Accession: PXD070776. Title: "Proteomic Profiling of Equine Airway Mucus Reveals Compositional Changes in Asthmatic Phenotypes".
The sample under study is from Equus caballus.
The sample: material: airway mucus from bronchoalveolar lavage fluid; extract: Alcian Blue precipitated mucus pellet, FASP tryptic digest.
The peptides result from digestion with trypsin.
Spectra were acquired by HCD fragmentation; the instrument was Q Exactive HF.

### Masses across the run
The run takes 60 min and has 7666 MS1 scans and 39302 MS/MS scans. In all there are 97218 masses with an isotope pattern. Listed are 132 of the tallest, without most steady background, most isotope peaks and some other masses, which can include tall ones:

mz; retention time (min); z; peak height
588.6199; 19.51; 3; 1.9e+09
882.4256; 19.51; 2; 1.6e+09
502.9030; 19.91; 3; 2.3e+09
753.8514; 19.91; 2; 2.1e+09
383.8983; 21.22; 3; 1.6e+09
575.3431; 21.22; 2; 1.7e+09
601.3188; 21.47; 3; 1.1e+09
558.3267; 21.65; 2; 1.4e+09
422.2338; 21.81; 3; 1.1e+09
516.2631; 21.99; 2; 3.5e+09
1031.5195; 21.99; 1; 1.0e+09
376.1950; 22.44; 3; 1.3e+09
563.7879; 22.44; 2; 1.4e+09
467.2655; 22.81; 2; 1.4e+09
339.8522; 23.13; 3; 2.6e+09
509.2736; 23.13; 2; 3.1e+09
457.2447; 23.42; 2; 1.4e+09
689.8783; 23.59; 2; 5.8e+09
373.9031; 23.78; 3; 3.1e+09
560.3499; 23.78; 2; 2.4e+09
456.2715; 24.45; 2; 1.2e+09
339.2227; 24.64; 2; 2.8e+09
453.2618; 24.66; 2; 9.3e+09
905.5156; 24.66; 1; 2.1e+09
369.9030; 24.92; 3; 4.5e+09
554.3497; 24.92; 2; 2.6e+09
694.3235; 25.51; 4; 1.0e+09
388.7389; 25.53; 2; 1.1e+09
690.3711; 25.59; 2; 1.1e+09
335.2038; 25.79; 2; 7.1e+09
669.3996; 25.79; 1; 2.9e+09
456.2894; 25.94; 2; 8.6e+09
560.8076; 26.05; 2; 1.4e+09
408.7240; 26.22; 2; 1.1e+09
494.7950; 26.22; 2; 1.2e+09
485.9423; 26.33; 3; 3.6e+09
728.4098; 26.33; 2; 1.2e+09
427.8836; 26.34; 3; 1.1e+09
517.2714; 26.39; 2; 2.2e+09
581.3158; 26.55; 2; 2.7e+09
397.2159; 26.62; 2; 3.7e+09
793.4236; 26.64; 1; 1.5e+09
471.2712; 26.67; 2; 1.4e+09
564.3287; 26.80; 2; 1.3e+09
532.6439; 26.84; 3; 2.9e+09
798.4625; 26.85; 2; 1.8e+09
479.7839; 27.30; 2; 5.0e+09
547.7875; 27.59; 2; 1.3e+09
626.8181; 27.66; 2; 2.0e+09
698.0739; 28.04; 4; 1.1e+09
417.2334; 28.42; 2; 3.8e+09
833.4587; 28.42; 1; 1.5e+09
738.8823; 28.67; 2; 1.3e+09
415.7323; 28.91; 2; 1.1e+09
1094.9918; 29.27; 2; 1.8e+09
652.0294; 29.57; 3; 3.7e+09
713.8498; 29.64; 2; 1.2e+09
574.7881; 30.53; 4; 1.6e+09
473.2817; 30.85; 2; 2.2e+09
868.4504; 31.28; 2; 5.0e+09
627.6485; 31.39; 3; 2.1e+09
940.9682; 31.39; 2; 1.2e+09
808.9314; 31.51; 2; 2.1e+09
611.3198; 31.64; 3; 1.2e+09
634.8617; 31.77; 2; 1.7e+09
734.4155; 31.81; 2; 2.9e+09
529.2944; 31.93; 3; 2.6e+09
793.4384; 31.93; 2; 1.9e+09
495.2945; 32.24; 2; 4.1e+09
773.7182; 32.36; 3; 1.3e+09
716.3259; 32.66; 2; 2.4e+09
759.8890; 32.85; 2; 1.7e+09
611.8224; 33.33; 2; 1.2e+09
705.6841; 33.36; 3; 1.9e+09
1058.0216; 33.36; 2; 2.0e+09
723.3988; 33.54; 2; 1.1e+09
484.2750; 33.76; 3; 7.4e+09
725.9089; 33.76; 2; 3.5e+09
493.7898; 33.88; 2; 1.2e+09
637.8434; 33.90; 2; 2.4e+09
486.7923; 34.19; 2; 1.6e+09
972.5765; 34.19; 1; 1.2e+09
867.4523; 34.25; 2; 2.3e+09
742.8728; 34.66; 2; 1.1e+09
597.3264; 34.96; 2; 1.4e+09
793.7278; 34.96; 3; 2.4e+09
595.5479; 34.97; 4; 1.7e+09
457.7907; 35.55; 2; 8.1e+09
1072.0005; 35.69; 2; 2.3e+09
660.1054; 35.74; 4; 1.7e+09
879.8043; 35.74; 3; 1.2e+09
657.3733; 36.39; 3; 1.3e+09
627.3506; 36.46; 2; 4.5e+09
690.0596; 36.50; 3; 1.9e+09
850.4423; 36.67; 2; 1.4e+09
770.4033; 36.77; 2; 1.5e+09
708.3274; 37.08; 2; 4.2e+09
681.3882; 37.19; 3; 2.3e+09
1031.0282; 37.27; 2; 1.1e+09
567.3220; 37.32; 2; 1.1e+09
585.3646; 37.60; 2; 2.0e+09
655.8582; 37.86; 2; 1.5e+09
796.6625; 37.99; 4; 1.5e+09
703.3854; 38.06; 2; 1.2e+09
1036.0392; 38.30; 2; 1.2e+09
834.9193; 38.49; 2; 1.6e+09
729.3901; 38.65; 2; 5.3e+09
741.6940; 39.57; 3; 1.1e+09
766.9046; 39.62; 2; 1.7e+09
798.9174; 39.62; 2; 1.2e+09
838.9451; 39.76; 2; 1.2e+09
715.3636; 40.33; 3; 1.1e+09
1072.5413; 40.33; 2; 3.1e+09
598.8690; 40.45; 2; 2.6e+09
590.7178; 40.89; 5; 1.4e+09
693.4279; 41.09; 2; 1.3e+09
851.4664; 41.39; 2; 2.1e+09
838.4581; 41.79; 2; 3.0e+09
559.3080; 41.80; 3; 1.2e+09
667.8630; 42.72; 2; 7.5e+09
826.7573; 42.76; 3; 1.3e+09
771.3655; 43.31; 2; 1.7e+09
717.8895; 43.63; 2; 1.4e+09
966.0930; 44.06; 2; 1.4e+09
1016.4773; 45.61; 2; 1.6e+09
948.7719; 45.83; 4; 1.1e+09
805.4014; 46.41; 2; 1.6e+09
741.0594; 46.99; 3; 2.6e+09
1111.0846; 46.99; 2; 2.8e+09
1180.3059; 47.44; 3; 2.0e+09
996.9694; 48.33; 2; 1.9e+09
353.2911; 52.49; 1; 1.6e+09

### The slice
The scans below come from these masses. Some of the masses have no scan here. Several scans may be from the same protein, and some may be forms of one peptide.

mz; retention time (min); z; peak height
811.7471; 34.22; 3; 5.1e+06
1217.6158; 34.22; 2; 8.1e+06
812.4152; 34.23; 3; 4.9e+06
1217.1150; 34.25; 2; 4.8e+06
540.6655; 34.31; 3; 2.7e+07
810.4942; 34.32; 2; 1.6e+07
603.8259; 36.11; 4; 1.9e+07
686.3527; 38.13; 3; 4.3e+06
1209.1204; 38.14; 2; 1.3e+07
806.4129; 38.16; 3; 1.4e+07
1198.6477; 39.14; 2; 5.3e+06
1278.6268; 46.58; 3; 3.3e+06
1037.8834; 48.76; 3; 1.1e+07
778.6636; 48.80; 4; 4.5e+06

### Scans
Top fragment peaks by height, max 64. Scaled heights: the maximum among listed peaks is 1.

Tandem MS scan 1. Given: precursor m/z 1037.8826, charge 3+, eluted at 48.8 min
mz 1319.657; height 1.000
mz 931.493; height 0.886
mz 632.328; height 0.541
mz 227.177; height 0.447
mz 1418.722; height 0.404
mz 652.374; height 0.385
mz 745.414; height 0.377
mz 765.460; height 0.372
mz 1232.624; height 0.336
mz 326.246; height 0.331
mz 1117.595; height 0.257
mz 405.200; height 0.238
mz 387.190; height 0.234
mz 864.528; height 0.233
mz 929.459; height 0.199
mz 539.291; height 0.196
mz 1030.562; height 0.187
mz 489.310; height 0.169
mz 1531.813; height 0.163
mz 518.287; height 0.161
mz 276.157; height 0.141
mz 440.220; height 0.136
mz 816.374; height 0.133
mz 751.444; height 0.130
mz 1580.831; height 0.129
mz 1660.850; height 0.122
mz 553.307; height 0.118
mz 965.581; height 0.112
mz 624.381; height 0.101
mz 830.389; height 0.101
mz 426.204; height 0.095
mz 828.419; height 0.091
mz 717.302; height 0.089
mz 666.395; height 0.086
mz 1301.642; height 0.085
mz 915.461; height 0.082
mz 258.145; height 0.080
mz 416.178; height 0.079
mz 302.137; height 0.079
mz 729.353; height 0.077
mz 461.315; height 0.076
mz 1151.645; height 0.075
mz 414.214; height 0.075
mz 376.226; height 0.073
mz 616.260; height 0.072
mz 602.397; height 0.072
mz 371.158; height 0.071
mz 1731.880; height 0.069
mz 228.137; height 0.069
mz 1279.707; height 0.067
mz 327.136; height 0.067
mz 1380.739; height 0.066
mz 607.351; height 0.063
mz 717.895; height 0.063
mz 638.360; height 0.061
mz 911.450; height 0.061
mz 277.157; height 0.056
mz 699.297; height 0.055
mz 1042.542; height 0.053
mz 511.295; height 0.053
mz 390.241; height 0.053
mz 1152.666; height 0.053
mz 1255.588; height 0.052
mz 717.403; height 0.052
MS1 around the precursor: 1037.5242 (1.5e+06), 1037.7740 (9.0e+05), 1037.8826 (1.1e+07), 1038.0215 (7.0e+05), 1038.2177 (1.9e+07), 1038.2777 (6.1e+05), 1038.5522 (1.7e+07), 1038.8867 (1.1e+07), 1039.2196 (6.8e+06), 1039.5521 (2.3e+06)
Candidate: LLVYYIVTGEQTAELVSDSVWLNIEEK
Probability correct: 99%
From: Complement C5 (C5, A0A9L0RMF3)
Labelled peaks: b2 227.177, internal LN 228.137, y2-H2O 258.145, y2 276.157, internal YI 277.157, internal TAE 302.137, b3 326.246, internal YY 327.136, internal LVY 376.226, y3-H2O 387.190, y3 405.200, internal WLN 414.214, internal TGEQ 416.178, internal VYY 426.204, internal YYI 440.220, a4 461.315, b4 489.310, y4 518.287, internal LVYY 539.291, a5 624.381, y5 632.328, b5 652.374, y6 745.414, b6 765.460, b7 864.528, y7 931.493, b8 965.581, y8 1030.562, y9 1117.595, b10 1151.645, y10 1232.624, b11 1279.707, y11-H2O 1301.642, y11 1319.657, b12 1380.739, y12 1418.722, y13 1531.813, b14 1580.831, y14 1660.850, y15 1731.880

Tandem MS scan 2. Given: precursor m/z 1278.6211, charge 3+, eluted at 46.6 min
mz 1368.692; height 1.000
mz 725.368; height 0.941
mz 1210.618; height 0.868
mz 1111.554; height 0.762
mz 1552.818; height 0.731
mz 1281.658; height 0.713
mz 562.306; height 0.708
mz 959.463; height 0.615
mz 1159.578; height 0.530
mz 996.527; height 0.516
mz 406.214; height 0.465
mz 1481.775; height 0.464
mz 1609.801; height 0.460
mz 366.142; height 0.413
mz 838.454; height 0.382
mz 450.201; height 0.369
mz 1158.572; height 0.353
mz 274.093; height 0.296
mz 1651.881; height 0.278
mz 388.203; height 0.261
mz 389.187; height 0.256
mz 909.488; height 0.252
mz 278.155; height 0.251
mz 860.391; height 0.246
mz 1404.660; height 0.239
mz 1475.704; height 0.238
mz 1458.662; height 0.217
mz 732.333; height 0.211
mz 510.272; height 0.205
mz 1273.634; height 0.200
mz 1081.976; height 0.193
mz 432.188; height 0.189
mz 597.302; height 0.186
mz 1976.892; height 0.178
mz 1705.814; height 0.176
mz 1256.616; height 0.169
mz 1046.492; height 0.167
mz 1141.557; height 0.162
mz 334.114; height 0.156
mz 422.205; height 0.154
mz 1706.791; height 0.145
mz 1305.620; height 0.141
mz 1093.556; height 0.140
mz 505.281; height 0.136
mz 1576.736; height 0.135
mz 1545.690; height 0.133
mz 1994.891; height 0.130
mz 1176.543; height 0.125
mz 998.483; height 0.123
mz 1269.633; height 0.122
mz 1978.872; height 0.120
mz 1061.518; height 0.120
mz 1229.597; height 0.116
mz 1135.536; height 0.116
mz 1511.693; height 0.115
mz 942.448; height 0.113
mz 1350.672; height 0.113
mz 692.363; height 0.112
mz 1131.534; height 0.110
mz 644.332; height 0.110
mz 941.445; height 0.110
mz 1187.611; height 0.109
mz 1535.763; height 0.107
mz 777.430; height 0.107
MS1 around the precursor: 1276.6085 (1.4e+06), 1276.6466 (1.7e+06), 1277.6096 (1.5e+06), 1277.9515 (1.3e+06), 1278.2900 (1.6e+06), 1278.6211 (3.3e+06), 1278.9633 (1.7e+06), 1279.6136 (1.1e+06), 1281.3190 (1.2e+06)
Candidate: AGAYSPGQQVSLNMATESDSWVALSAVDSAIYGVQMK isolated at M+2
Probability correct: 99%
From: Complement C5 (C5, A0A9L0RMF3)
Labelled peaks: y2 278.155, y3-H2O 388.203, y3-NH3 389.187, y3 406.214, a5 422.205, b5-H2O 432.188, b5 450.201, y4 505.281, internal PGQQV 510.272, y5 562.306, y11-NH3++ 597.302, y6 725.368, b8 732.333, y7 838.454, b9 860.391, y8 909.488, b10-H2O 941.445, b10-NH3 942.448, b10 959.463, y9 996.527, b11 1046.492, y10-H2O 1093.556, y10 1111.554, b12-H2O 1141.557, b12 1159.578, y11 1210.618, b13 1273.634, y12 1281.658, y13-H2O 1350.672, y13 1368.692, b14 1404.660, b15-NH3 1458.662, b15 1475.704, y14 1481.775, y15 1552.818, b16 1576.736, y16 1651.881, b17 1705.814, b20-H2O 1976.892, b20 1994.891

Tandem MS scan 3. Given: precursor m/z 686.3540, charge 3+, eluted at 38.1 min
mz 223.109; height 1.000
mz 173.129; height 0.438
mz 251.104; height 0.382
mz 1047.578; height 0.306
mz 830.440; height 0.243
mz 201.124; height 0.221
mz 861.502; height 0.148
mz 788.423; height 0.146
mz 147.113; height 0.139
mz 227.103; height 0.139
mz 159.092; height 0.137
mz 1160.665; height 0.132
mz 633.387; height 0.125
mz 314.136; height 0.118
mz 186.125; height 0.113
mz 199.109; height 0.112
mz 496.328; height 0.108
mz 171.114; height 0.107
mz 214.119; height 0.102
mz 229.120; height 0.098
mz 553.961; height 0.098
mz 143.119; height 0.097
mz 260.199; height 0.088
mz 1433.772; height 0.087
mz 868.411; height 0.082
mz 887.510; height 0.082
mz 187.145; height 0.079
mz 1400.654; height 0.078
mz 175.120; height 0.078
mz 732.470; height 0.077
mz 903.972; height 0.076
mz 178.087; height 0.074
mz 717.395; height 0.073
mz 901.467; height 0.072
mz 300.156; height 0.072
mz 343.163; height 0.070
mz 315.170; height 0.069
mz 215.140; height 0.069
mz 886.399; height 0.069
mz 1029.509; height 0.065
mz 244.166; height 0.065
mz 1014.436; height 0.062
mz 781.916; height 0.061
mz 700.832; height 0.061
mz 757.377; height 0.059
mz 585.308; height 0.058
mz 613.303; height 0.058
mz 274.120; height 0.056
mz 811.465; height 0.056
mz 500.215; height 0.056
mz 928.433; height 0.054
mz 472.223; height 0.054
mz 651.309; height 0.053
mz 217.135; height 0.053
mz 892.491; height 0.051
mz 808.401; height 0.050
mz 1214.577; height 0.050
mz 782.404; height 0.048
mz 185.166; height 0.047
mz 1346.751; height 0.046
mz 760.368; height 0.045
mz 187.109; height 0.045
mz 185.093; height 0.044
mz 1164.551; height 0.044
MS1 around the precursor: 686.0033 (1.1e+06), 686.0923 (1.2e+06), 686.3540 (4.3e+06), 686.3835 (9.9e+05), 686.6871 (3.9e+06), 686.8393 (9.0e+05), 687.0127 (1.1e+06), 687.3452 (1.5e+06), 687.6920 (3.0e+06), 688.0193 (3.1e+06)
Candidate: SYFPESWLWEVHHVLK
Probability correct: 99%
From: Complement C5 (C5, A0A9L0RMF3)
Labelled peaks: y1 147.113, immonium W 159.092, internal PE-CO 199.109, internal EV-CO 201.124, a2 223.109, internal PE 227.103, internal EV 229.120, b2 251.104, y2 260.199, internal SW 274.120, internal PES 314.136, y4 496.328, internal PESW 500.215, y13+++ 553.961, internal PESWL 613.303, y5 633.387, y11++ 717.395, y12++ 781.916, y13++ 830.440, y7 861.502, y14++ 903.972, y8 1047.578, y9 1160.665, y10 1346.751, y11 1433.772

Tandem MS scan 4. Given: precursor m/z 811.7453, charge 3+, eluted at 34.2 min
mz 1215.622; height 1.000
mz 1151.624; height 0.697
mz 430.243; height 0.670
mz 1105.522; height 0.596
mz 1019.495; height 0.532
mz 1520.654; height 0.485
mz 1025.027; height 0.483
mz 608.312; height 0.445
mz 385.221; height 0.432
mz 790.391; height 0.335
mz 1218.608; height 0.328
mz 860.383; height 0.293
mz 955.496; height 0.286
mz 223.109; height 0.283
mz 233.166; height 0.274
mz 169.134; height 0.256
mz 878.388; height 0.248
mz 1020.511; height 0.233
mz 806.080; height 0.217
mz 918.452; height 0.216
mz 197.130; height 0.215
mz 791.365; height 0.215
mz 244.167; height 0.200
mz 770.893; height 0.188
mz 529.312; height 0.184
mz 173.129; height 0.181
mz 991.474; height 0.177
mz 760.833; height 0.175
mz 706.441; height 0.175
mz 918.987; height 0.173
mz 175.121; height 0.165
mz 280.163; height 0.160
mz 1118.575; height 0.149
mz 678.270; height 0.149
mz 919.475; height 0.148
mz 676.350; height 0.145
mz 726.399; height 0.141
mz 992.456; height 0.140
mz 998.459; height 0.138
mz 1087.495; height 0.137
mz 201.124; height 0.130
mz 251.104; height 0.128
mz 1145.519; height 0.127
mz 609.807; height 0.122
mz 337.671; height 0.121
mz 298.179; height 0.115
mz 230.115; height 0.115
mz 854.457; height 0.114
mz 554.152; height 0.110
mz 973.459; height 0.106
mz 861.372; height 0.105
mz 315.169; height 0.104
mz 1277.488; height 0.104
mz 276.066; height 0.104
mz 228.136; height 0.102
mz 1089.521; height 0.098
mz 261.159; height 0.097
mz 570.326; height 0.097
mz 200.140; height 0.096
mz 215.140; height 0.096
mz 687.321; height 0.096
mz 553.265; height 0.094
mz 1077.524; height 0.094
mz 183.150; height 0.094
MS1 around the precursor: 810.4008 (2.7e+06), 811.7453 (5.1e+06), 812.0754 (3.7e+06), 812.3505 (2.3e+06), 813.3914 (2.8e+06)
Candidate: LPDSSYQSINIPVTQNM(+15.99)VPSAR
Probability correct: 99%
From: Complement C5 (C5, A0A9L0RMF3)
Labelled peaks: internal PV-CO 169.134, internal SI-CO 173.129, y1 175.121, a2 183.150, internal PV 197.130, internal IN-CO 200.140, internal SI 201.124, internal SY-CO 223.109, internal IN 228.136, internal TQ 230.115, internal SY 251.104, a3 298.179, internal SIN 315.169, y4 430.243, y5 529.312, y11++ 608.312, y6 676.350, internal PVTQNM(+15.99) 687.321, y7 790.391, b7 791.365, p-NH3+++ 806.080, y8-CH4SO 854.457, b8-H2O 860.383, b8-NH3 861.372, b8 878.388, y8 918.452, y9-CH4SO 955.496, b9-H2O 973.459, b9 991.474, y9 1019.495, a10 1077.524, b10 1105.522, y10 1118.575, y11-CH4SO 1151.624, y11 1215.622, b11 1218.608

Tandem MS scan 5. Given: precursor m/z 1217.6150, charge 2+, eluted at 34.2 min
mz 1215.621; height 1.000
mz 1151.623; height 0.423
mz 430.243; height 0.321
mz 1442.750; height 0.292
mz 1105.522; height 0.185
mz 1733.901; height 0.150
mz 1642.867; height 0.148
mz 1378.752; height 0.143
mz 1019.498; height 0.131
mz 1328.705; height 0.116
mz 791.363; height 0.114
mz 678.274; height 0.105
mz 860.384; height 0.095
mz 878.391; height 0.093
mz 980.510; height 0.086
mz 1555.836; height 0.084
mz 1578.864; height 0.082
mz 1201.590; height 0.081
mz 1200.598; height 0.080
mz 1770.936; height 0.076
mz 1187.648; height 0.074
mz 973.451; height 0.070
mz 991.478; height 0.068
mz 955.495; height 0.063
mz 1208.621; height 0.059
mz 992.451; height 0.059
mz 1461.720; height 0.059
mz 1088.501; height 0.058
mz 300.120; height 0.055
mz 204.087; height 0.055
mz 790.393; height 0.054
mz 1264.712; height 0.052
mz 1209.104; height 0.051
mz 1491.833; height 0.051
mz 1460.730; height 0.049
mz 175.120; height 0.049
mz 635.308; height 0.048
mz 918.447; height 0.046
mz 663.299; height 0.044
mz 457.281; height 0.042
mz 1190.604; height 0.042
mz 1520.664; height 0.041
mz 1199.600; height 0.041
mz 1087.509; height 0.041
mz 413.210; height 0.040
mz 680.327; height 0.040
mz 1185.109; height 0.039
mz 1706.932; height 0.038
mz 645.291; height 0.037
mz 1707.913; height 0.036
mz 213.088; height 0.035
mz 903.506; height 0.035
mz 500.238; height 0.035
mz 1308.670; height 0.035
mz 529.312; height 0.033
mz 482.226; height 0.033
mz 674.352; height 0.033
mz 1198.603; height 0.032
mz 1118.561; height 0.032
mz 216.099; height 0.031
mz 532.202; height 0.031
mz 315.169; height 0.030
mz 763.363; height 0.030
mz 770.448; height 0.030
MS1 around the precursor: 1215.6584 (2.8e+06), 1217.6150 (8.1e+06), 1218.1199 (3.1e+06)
Candidate: LPDSSYQSINIPVTQNM(+15.99)VPSAR isolated at M+1
Probability correct: 99%
From: Complement C5 (C5, A0A9L0RMF3)
Labelled peaks: y1 175.120, internal PD 213.088, internal QS 216.099, internal PDS 300.120, internal SIN 315.169, b4 413.210, y4 430.243, b5-H2O 482.226, b5 500.238, y5 529.312, a6 635.308, b6-H2O 645.291, b6 663.299, internal PDSSYQ 678.274, a7 763.363, y7 790.393, b7 791.363, b8-H2O 860.384, b8 878.391, y8 918.447, y9-CH4SO 955.495, b9 991.478, y9 1019.498, b10-H2O 1087.509, b10-NH3 1088.501, b10 1105.522, y10 1118.561, y11-CH4SO 1151.623, p-CH4SO++ 1185.109, y11-NH3 1198.603, y11-NH3 M+1 1199.600, b11-H2O 1200.598, b11-NH3 1201.590, y11 1215.621, y12-CH4SO 1264.712, y12 1328.705, y13-CH4SO 1378.752, y13 1442.750, y14-CH4SO 1491.833, y14 1555.836, y15-CH4SO 1578.864, y15 1642.867, y16-CH4SO 1706.932, y16 1770.936

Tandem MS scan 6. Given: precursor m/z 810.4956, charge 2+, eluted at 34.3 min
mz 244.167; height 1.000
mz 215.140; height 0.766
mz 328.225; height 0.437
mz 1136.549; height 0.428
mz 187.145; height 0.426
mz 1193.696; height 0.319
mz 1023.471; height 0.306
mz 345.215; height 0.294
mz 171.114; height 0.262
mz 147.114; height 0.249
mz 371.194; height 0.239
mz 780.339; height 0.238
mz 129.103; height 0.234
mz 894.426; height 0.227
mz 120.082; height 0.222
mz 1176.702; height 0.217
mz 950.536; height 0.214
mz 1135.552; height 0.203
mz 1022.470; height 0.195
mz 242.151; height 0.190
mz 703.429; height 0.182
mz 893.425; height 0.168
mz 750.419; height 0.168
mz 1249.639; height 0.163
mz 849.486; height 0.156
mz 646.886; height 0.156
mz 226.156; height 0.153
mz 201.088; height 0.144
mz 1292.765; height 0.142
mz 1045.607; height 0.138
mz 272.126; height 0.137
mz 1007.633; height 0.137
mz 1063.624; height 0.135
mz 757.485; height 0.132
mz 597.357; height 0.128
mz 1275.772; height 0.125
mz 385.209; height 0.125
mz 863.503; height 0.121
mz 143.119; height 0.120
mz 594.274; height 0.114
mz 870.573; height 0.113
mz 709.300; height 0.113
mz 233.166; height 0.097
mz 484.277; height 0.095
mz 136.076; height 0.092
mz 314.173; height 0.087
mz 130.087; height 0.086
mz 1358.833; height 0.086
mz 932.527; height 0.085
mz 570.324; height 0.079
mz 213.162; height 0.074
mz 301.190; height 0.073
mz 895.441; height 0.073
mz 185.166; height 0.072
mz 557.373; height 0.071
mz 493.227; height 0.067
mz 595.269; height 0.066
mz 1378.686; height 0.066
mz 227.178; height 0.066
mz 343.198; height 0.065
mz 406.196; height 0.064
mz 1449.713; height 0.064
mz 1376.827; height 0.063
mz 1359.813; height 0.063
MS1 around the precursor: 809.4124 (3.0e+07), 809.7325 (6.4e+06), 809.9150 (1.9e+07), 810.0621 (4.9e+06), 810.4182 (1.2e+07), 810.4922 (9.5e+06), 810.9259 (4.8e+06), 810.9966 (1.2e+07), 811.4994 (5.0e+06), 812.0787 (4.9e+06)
Candidate: TLLVGEHLSIIVTPK
Probability correct: 99%
From: Complement C5 (C5, A0A9L0RMF3)
Labelled peaks: y1-H2O 129.103, y1-NH3 130.087, y1 147.114, internal LV-CO 185.166, a2 187.145, internal LV 213.162, b2 215.140, y2-H2O 226.156, internal LL 227.178, y2 244.167, b3 328.225, y3 345.215, y5 557.373, y11++ 597.357, y12++ 646.886, y13++ 703.429, b7 750.419, y7 757.485, b8 863.503, y8 870.573, b9-H2O 932.527, b9 950.536, y9 1007.633, b10-H2O 1045.607, b10 1063.624, b11 1176.702, y11 1193.696, b12 1275.772, y12 1292.765, b13 1376.827

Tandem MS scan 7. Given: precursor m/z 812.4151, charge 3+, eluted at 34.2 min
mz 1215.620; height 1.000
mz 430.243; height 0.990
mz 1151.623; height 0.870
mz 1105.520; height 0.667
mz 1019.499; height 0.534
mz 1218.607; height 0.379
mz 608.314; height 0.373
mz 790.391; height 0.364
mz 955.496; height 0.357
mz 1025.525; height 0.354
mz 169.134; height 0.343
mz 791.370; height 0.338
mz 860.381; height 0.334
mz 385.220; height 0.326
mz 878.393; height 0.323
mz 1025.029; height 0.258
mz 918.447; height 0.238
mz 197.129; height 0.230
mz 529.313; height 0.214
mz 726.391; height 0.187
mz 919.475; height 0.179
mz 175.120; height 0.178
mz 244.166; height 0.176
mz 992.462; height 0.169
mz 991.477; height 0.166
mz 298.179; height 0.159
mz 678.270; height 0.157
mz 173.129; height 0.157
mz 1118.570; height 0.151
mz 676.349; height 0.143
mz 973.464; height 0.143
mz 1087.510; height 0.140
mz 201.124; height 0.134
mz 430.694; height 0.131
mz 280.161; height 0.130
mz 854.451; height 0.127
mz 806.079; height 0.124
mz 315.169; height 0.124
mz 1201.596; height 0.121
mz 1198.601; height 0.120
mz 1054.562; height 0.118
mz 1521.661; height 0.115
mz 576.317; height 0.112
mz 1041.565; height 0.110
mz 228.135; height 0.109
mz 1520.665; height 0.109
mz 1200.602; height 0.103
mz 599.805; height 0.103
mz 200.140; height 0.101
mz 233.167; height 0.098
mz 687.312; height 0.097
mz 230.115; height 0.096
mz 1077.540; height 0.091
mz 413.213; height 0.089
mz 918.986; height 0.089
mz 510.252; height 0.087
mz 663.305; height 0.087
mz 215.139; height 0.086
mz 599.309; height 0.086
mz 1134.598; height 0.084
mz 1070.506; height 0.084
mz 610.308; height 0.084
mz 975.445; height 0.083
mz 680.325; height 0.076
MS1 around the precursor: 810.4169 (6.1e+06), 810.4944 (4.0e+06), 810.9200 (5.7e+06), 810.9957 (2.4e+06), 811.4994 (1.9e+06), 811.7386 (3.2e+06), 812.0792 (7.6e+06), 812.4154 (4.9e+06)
Candidate: LPDSSYQSINIPVTQNM(+15.99)VPSAR isolated at M+2
Probability correct: 99%
From: Complement C5 (C5, A0A9L0RMF3)
Labelled peaks: internal PV-CO 169.134, internal SI-CO 173.129, y1 175.120, internal PV 197.129, internal IN-CO 200.140, internal SI 201.124, internal IN 228.135, internal TQ 230.115, a3 298.179, internal SIN 315.169, y4-NH3 413.213, y4 430.243, y9++ 510.252, y5 529.313, y11-CH4SO++ 576.317, y11-H2O++ 599.309, y11-NH3++ 599.805, y11++ 608.314, b6 663.305, y6 676.349, internal PVTQNM(+15.99) 687.312, y7-CH4SO 726.391, y7 790.391, y8-CH4SO 854.451, b8-H2O 860.381, b8 878.393, y8 918.447, y9-CH4SO 955.496, b9-H2O 973.464, b9 991.477, y9 1019.499, y10-CH4SO 1054.562, b10-H2O 1087.510, b10 1105.520, y10 1118.570, y11-CH4SO 1151.623, y11-NH3 1198.601, b11-H2O 1200.602, b11-H2O M+1 1201.596, y11 1215.620, b11 1218.607

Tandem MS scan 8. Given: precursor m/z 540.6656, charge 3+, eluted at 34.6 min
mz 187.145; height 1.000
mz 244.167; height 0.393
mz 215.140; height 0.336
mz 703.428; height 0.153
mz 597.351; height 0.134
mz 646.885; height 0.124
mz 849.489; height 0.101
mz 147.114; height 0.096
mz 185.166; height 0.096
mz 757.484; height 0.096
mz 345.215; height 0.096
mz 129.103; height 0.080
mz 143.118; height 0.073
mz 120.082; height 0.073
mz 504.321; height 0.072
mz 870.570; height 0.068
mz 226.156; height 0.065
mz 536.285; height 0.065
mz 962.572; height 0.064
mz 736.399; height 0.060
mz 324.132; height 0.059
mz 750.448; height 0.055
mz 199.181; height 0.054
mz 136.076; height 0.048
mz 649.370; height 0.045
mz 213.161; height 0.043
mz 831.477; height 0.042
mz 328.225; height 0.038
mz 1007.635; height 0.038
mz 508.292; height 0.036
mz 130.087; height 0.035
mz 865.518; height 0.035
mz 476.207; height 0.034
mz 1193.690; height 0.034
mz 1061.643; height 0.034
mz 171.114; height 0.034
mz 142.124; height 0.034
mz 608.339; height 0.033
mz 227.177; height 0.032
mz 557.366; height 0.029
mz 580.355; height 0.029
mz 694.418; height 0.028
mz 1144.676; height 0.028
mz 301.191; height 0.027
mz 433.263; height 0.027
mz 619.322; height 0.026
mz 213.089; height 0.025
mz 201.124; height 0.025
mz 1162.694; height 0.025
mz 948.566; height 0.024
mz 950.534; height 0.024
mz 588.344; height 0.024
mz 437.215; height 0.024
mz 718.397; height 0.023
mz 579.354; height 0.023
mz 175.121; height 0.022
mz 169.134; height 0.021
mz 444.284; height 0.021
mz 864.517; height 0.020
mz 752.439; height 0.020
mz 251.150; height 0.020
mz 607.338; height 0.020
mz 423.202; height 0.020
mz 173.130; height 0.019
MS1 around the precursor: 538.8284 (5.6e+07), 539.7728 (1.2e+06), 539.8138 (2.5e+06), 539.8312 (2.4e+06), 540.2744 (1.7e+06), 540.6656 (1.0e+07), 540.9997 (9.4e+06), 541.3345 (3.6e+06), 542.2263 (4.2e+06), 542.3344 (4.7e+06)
Same neutral mass as scan 6, at another charge and at about the same time. Shared peaks include that scan's y5, y7, y8, y9, y11, y11++, y12++ and y13++.
Candidate: TLLVGEHLSIIVTPK
Probability correct: 99%
From: Complement C5 (C5, A0A9L0RMF3)
Labelled peaks: y1-H2O 129.103, y1-NH3 130.087, y1 147.114, internal LS-CO 173.130, internal LV-CO 185.166, a2 187.145, internal LL-CO 199.181, internal LS 201.124, internal LV 213.161, b2 215.140, y2-H2O 226.156, internal LL 227.177, y2 244.167, internal HL 251.150, internal GEH 324.132, b3 328.225, y3 345.215, internal VGEH 423.202, internal GEHL 437.215, y4 444.284, y9++ 504.321, y5 557.366, y11-H2O++ 588.344, y11++ 597.351, y12++ 646.885, y13-H2O++ 694.418, y13++ 703.428, y7 757.484, y8 870.570, b9 950.534, y9 1007.635, y11 1193.690

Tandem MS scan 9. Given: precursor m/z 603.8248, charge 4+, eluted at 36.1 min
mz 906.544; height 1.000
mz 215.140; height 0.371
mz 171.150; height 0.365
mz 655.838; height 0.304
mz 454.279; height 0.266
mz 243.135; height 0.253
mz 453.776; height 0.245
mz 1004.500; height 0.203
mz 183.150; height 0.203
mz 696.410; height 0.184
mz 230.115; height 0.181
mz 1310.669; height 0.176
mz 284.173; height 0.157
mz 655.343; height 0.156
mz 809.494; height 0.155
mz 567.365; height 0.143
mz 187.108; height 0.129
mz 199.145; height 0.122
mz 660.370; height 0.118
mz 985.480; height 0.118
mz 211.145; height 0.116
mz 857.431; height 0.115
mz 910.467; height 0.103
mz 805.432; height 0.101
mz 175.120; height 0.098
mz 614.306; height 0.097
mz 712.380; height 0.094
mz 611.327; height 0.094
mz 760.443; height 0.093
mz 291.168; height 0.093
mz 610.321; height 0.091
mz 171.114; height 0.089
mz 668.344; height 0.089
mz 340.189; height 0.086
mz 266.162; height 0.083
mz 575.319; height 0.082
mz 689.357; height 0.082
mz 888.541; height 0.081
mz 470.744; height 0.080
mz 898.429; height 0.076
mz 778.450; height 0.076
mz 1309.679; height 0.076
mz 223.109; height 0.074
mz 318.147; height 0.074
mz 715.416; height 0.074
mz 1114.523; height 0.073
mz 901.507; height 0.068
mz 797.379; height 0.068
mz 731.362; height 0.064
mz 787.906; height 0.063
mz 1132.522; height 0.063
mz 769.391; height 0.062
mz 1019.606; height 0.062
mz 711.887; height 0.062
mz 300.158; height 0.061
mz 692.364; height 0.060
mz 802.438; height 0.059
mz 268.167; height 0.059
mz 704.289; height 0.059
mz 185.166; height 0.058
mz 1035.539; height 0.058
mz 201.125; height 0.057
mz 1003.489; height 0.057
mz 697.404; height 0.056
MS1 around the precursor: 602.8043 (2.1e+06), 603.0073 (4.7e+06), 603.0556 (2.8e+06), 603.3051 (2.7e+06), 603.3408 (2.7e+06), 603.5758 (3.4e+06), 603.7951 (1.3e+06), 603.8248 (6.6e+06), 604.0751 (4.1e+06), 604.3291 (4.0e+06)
Candidate: IEGSSSHLVTFSM(+15.99)LPLEIGLHK isolated at M+1
Probability correct: 90%
From: Complement C5 (C5, A0A9L0RMF3)
Labelled peaks: internal IG 171.114, internal LP-CO 183.150, internal VT 201.125, internal LP 211.145, a2 215.140, b2 243.135, y2-H2O 266.162, y2 284.173, b3 300.158, internal PLE 340.189, y8++ 453.776, y4 454.279, y5 567.365, y10-NH3++ 575.319, b12-H2O++ 614.306, y6 696.410, y7 809.494, y8-H2O 888.541, y8 906.544, b9 910.467

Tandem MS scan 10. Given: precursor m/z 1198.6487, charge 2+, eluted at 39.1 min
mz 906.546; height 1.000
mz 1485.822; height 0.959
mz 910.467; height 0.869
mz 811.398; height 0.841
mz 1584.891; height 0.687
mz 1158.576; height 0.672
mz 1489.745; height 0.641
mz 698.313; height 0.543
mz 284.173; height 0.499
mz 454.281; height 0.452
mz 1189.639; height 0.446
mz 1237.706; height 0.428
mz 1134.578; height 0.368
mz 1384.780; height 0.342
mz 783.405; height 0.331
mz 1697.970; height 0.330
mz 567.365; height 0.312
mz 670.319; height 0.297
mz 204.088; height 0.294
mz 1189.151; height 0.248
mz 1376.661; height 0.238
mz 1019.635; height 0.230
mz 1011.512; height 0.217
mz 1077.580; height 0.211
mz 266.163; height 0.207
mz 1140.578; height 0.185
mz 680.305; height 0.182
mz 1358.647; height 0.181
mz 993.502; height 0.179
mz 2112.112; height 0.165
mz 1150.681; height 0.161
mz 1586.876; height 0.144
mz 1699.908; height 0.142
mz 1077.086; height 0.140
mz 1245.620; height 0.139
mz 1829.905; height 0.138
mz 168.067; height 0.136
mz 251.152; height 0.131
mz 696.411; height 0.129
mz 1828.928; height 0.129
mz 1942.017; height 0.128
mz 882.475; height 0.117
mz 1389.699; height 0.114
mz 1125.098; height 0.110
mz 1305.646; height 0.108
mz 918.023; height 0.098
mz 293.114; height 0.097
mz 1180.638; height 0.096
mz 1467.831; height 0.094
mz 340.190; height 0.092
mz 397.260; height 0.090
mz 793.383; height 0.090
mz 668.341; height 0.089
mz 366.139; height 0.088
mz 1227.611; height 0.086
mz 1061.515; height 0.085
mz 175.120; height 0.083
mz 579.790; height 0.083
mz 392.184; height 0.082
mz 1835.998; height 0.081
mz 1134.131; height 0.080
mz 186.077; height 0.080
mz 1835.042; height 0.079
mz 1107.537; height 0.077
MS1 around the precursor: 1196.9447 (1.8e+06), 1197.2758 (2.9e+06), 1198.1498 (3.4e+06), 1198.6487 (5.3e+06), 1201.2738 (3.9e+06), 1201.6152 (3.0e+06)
Candidate: IEGSSSHLVTFSMLPLEIGLHK isolated at M+1
Probability correct: 99%
From: Complement C5 (C5, A0A9L0RMF3)
Labelled peaks: internal HL 251.152, y2-H2O 266.163, y2 284.173, internal PLE 340.190, y3 397.260, y4 454.281, y5 567.365, b11++ 579.790, a7 670.319, b7-H2O 680.305, y6 696.411, b7 698.313, a8 783.405, b8-H2O 793.383, b8 811.398, a9 882.475, y8 906.546, b9 910.467, y16++ 918.023, b10-H2O 993.502, b10 1011.512, y9 1019.635, y20++ 1077.086, y20++ M+1 1077.580, b21++ 1125.098, b11-H2O 1140.578, y10 1150.681, b11 1158.576, p-H2O++ 1189.151, p-NH3++ 1189.639, b12-H2O 1227.611, y11 1237.706, b12 1245.620, b13-H2O 1358.647, b13 1376.661, y12 1384.780, y13-H2O 1467.831, y13 1485.822, b14 1489.745, y14 1584.891, y15 1697.970, b16 1699.908, b17 1828.928, y16 1835.042, b18 1942.017, b20 2112.112

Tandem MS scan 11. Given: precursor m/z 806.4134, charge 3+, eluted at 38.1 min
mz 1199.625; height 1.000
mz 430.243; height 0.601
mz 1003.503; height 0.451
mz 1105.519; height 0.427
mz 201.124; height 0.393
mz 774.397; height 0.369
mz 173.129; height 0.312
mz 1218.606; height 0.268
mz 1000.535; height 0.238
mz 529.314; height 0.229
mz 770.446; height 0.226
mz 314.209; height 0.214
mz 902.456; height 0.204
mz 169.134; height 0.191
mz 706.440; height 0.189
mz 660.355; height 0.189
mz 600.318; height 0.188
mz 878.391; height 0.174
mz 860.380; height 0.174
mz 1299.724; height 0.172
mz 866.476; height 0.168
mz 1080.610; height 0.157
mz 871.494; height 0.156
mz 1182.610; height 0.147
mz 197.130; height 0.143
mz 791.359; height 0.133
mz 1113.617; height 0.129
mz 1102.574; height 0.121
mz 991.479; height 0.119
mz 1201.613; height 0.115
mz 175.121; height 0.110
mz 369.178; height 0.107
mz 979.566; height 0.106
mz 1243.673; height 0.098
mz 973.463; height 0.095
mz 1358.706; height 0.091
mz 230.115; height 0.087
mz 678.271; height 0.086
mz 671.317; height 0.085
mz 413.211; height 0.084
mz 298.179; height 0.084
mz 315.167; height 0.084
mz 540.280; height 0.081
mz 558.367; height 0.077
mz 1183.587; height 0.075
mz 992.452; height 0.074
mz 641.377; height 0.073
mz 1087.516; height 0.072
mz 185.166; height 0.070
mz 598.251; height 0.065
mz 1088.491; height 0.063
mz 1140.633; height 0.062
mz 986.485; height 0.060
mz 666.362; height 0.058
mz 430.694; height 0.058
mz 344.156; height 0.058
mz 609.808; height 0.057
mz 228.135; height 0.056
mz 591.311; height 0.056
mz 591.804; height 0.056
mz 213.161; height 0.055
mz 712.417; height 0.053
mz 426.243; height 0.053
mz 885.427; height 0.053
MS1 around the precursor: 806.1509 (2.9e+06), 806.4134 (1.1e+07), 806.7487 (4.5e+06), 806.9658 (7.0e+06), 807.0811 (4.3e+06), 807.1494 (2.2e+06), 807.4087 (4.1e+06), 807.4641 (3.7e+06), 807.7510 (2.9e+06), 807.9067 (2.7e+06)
Against scan 4, the neutral mass is about 16.00 Da lighter. Recurring here: that scan's b7, b8, b9, b10, b11, y1, y4 and y5. Moved by the same mass: scan 4's y6 to 660.355, y7 to 774.397, y8 to 902.456, y9 to 1003.503, y10 to 1102.574.
Candidate: LPDSSYQSINIPVTQNMVPSAR
Probability correct: 99%
From: Complement C5 (C5, A0A9L0RMF3)
Labelled peaks: internal PV-CO 169.134, y1 175.121, internal PV 197.130, internal IN 228.135, internal TQ 230.115, a3 298.179, internal SIN 315.167, internal TQN 344.156, y4-NH3 413.211, y4 430.243, y5 529.314, internal PVTQN 540.280, y11-H2O++ 591.311, y11-NH3++ 591.804, y11++ 600.318, y6 660.355, internal PVTQNM 671.317, y7 774.397, b7 791.359, b8-H2O 860.380, b8 878.391, y8-NH3 885.427, y8 902.456, b9-H2O 973.463, y9-NH3 986.485, b9 991.479, y9 1003.503, b10-H2O 1087.516, b10-NH3 1088.491, y10 1102.574, b10 1105.519, y11-NH3 1182.610, y11 1199.625, b11 1218.606
Probably co-isolated: TVIVSIETPDGIQIK, charge 2, m/z 806.96; its peaks: b2 201.124, b3 314.209, y5 558.367, y7 770.446, y8 871.494, y9 1000.535, y10 1113.617, y12 1299.724

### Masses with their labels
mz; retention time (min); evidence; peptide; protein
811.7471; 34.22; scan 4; LPDSSYQSINIPVTQNM(+15.99)VPSAR; Complement C5 (A0A9L0RMF3)
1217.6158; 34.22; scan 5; LPDSSYQSINIPVTQNM(+15.99)VPSAR isolated at M+1; Complement C5 (A0A9L0RMF3)
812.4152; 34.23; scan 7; LPDSSYQSINIPVTQNM(+15.99)VPSAR isolated at M+2; Complement C5 (A0A9L0RMF3)
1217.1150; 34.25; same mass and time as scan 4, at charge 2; LPDSSYQSINIPVTQNM(+15.99)VPSAR; Complement C5 (A0A9L0RMF3)
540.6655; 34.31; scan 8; TLLVGEHLSIIVTPK; Complement C5 (A0A9L0RMF3)
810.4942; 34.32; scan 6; TLLVGEHLSIIVTPK; Complement C5 (A0A9L0RMF3)
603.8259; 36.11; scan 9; IEGSSSHLVTFSM(+15.99)LPLEIGLHK isolated at M+1; Complement C5 (A0A9L0RMF3)
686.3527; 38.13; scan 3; SYFPESWLWEVHHVLK; Complement C5 (A0A9L0RMF3)
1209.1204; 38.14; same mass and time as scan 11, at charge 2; LPDSSYQSINIPVTQNMVPSAR; Complement C5 (A0A9L0RMF3)
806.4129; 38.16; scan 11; LPDSSYQSINIPVTQNMVPSAR; Complement C5 (A0A9L0RMF3)
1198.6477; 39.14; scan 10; IEGSSSHLVTFSMLPLEIGLHK isolated at M+1; Complement C5 (A0A9L0RMF3)
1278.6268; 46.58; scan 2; AGAYSPGQQVSLNMATESDSWVALSAVDSAIYGVQMK isolated at M+2; Complement C5 (A0A9L0RMF3)
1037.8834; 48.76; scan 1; LLVYYIVTGEQTAELVSDSVWLNIEEK; Complement C5 (A0A9L0RMF3)
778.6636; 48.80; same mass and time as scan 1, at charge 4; LLVYYIVTGEQTAELVSDSVWLNIEEK; Complement C5 (A0A9L0RMF3)

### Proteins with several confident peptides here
- Scans 1, 2, 3, 4, 5, 6, 7, 8, 9, 10 and 11: 6 peptides of Complement C5 (C5, A0A9L0RMF3). These scans cover residues 475-489, 518-566, 579-615, 767-782 and 888-909 of its 1679 residues.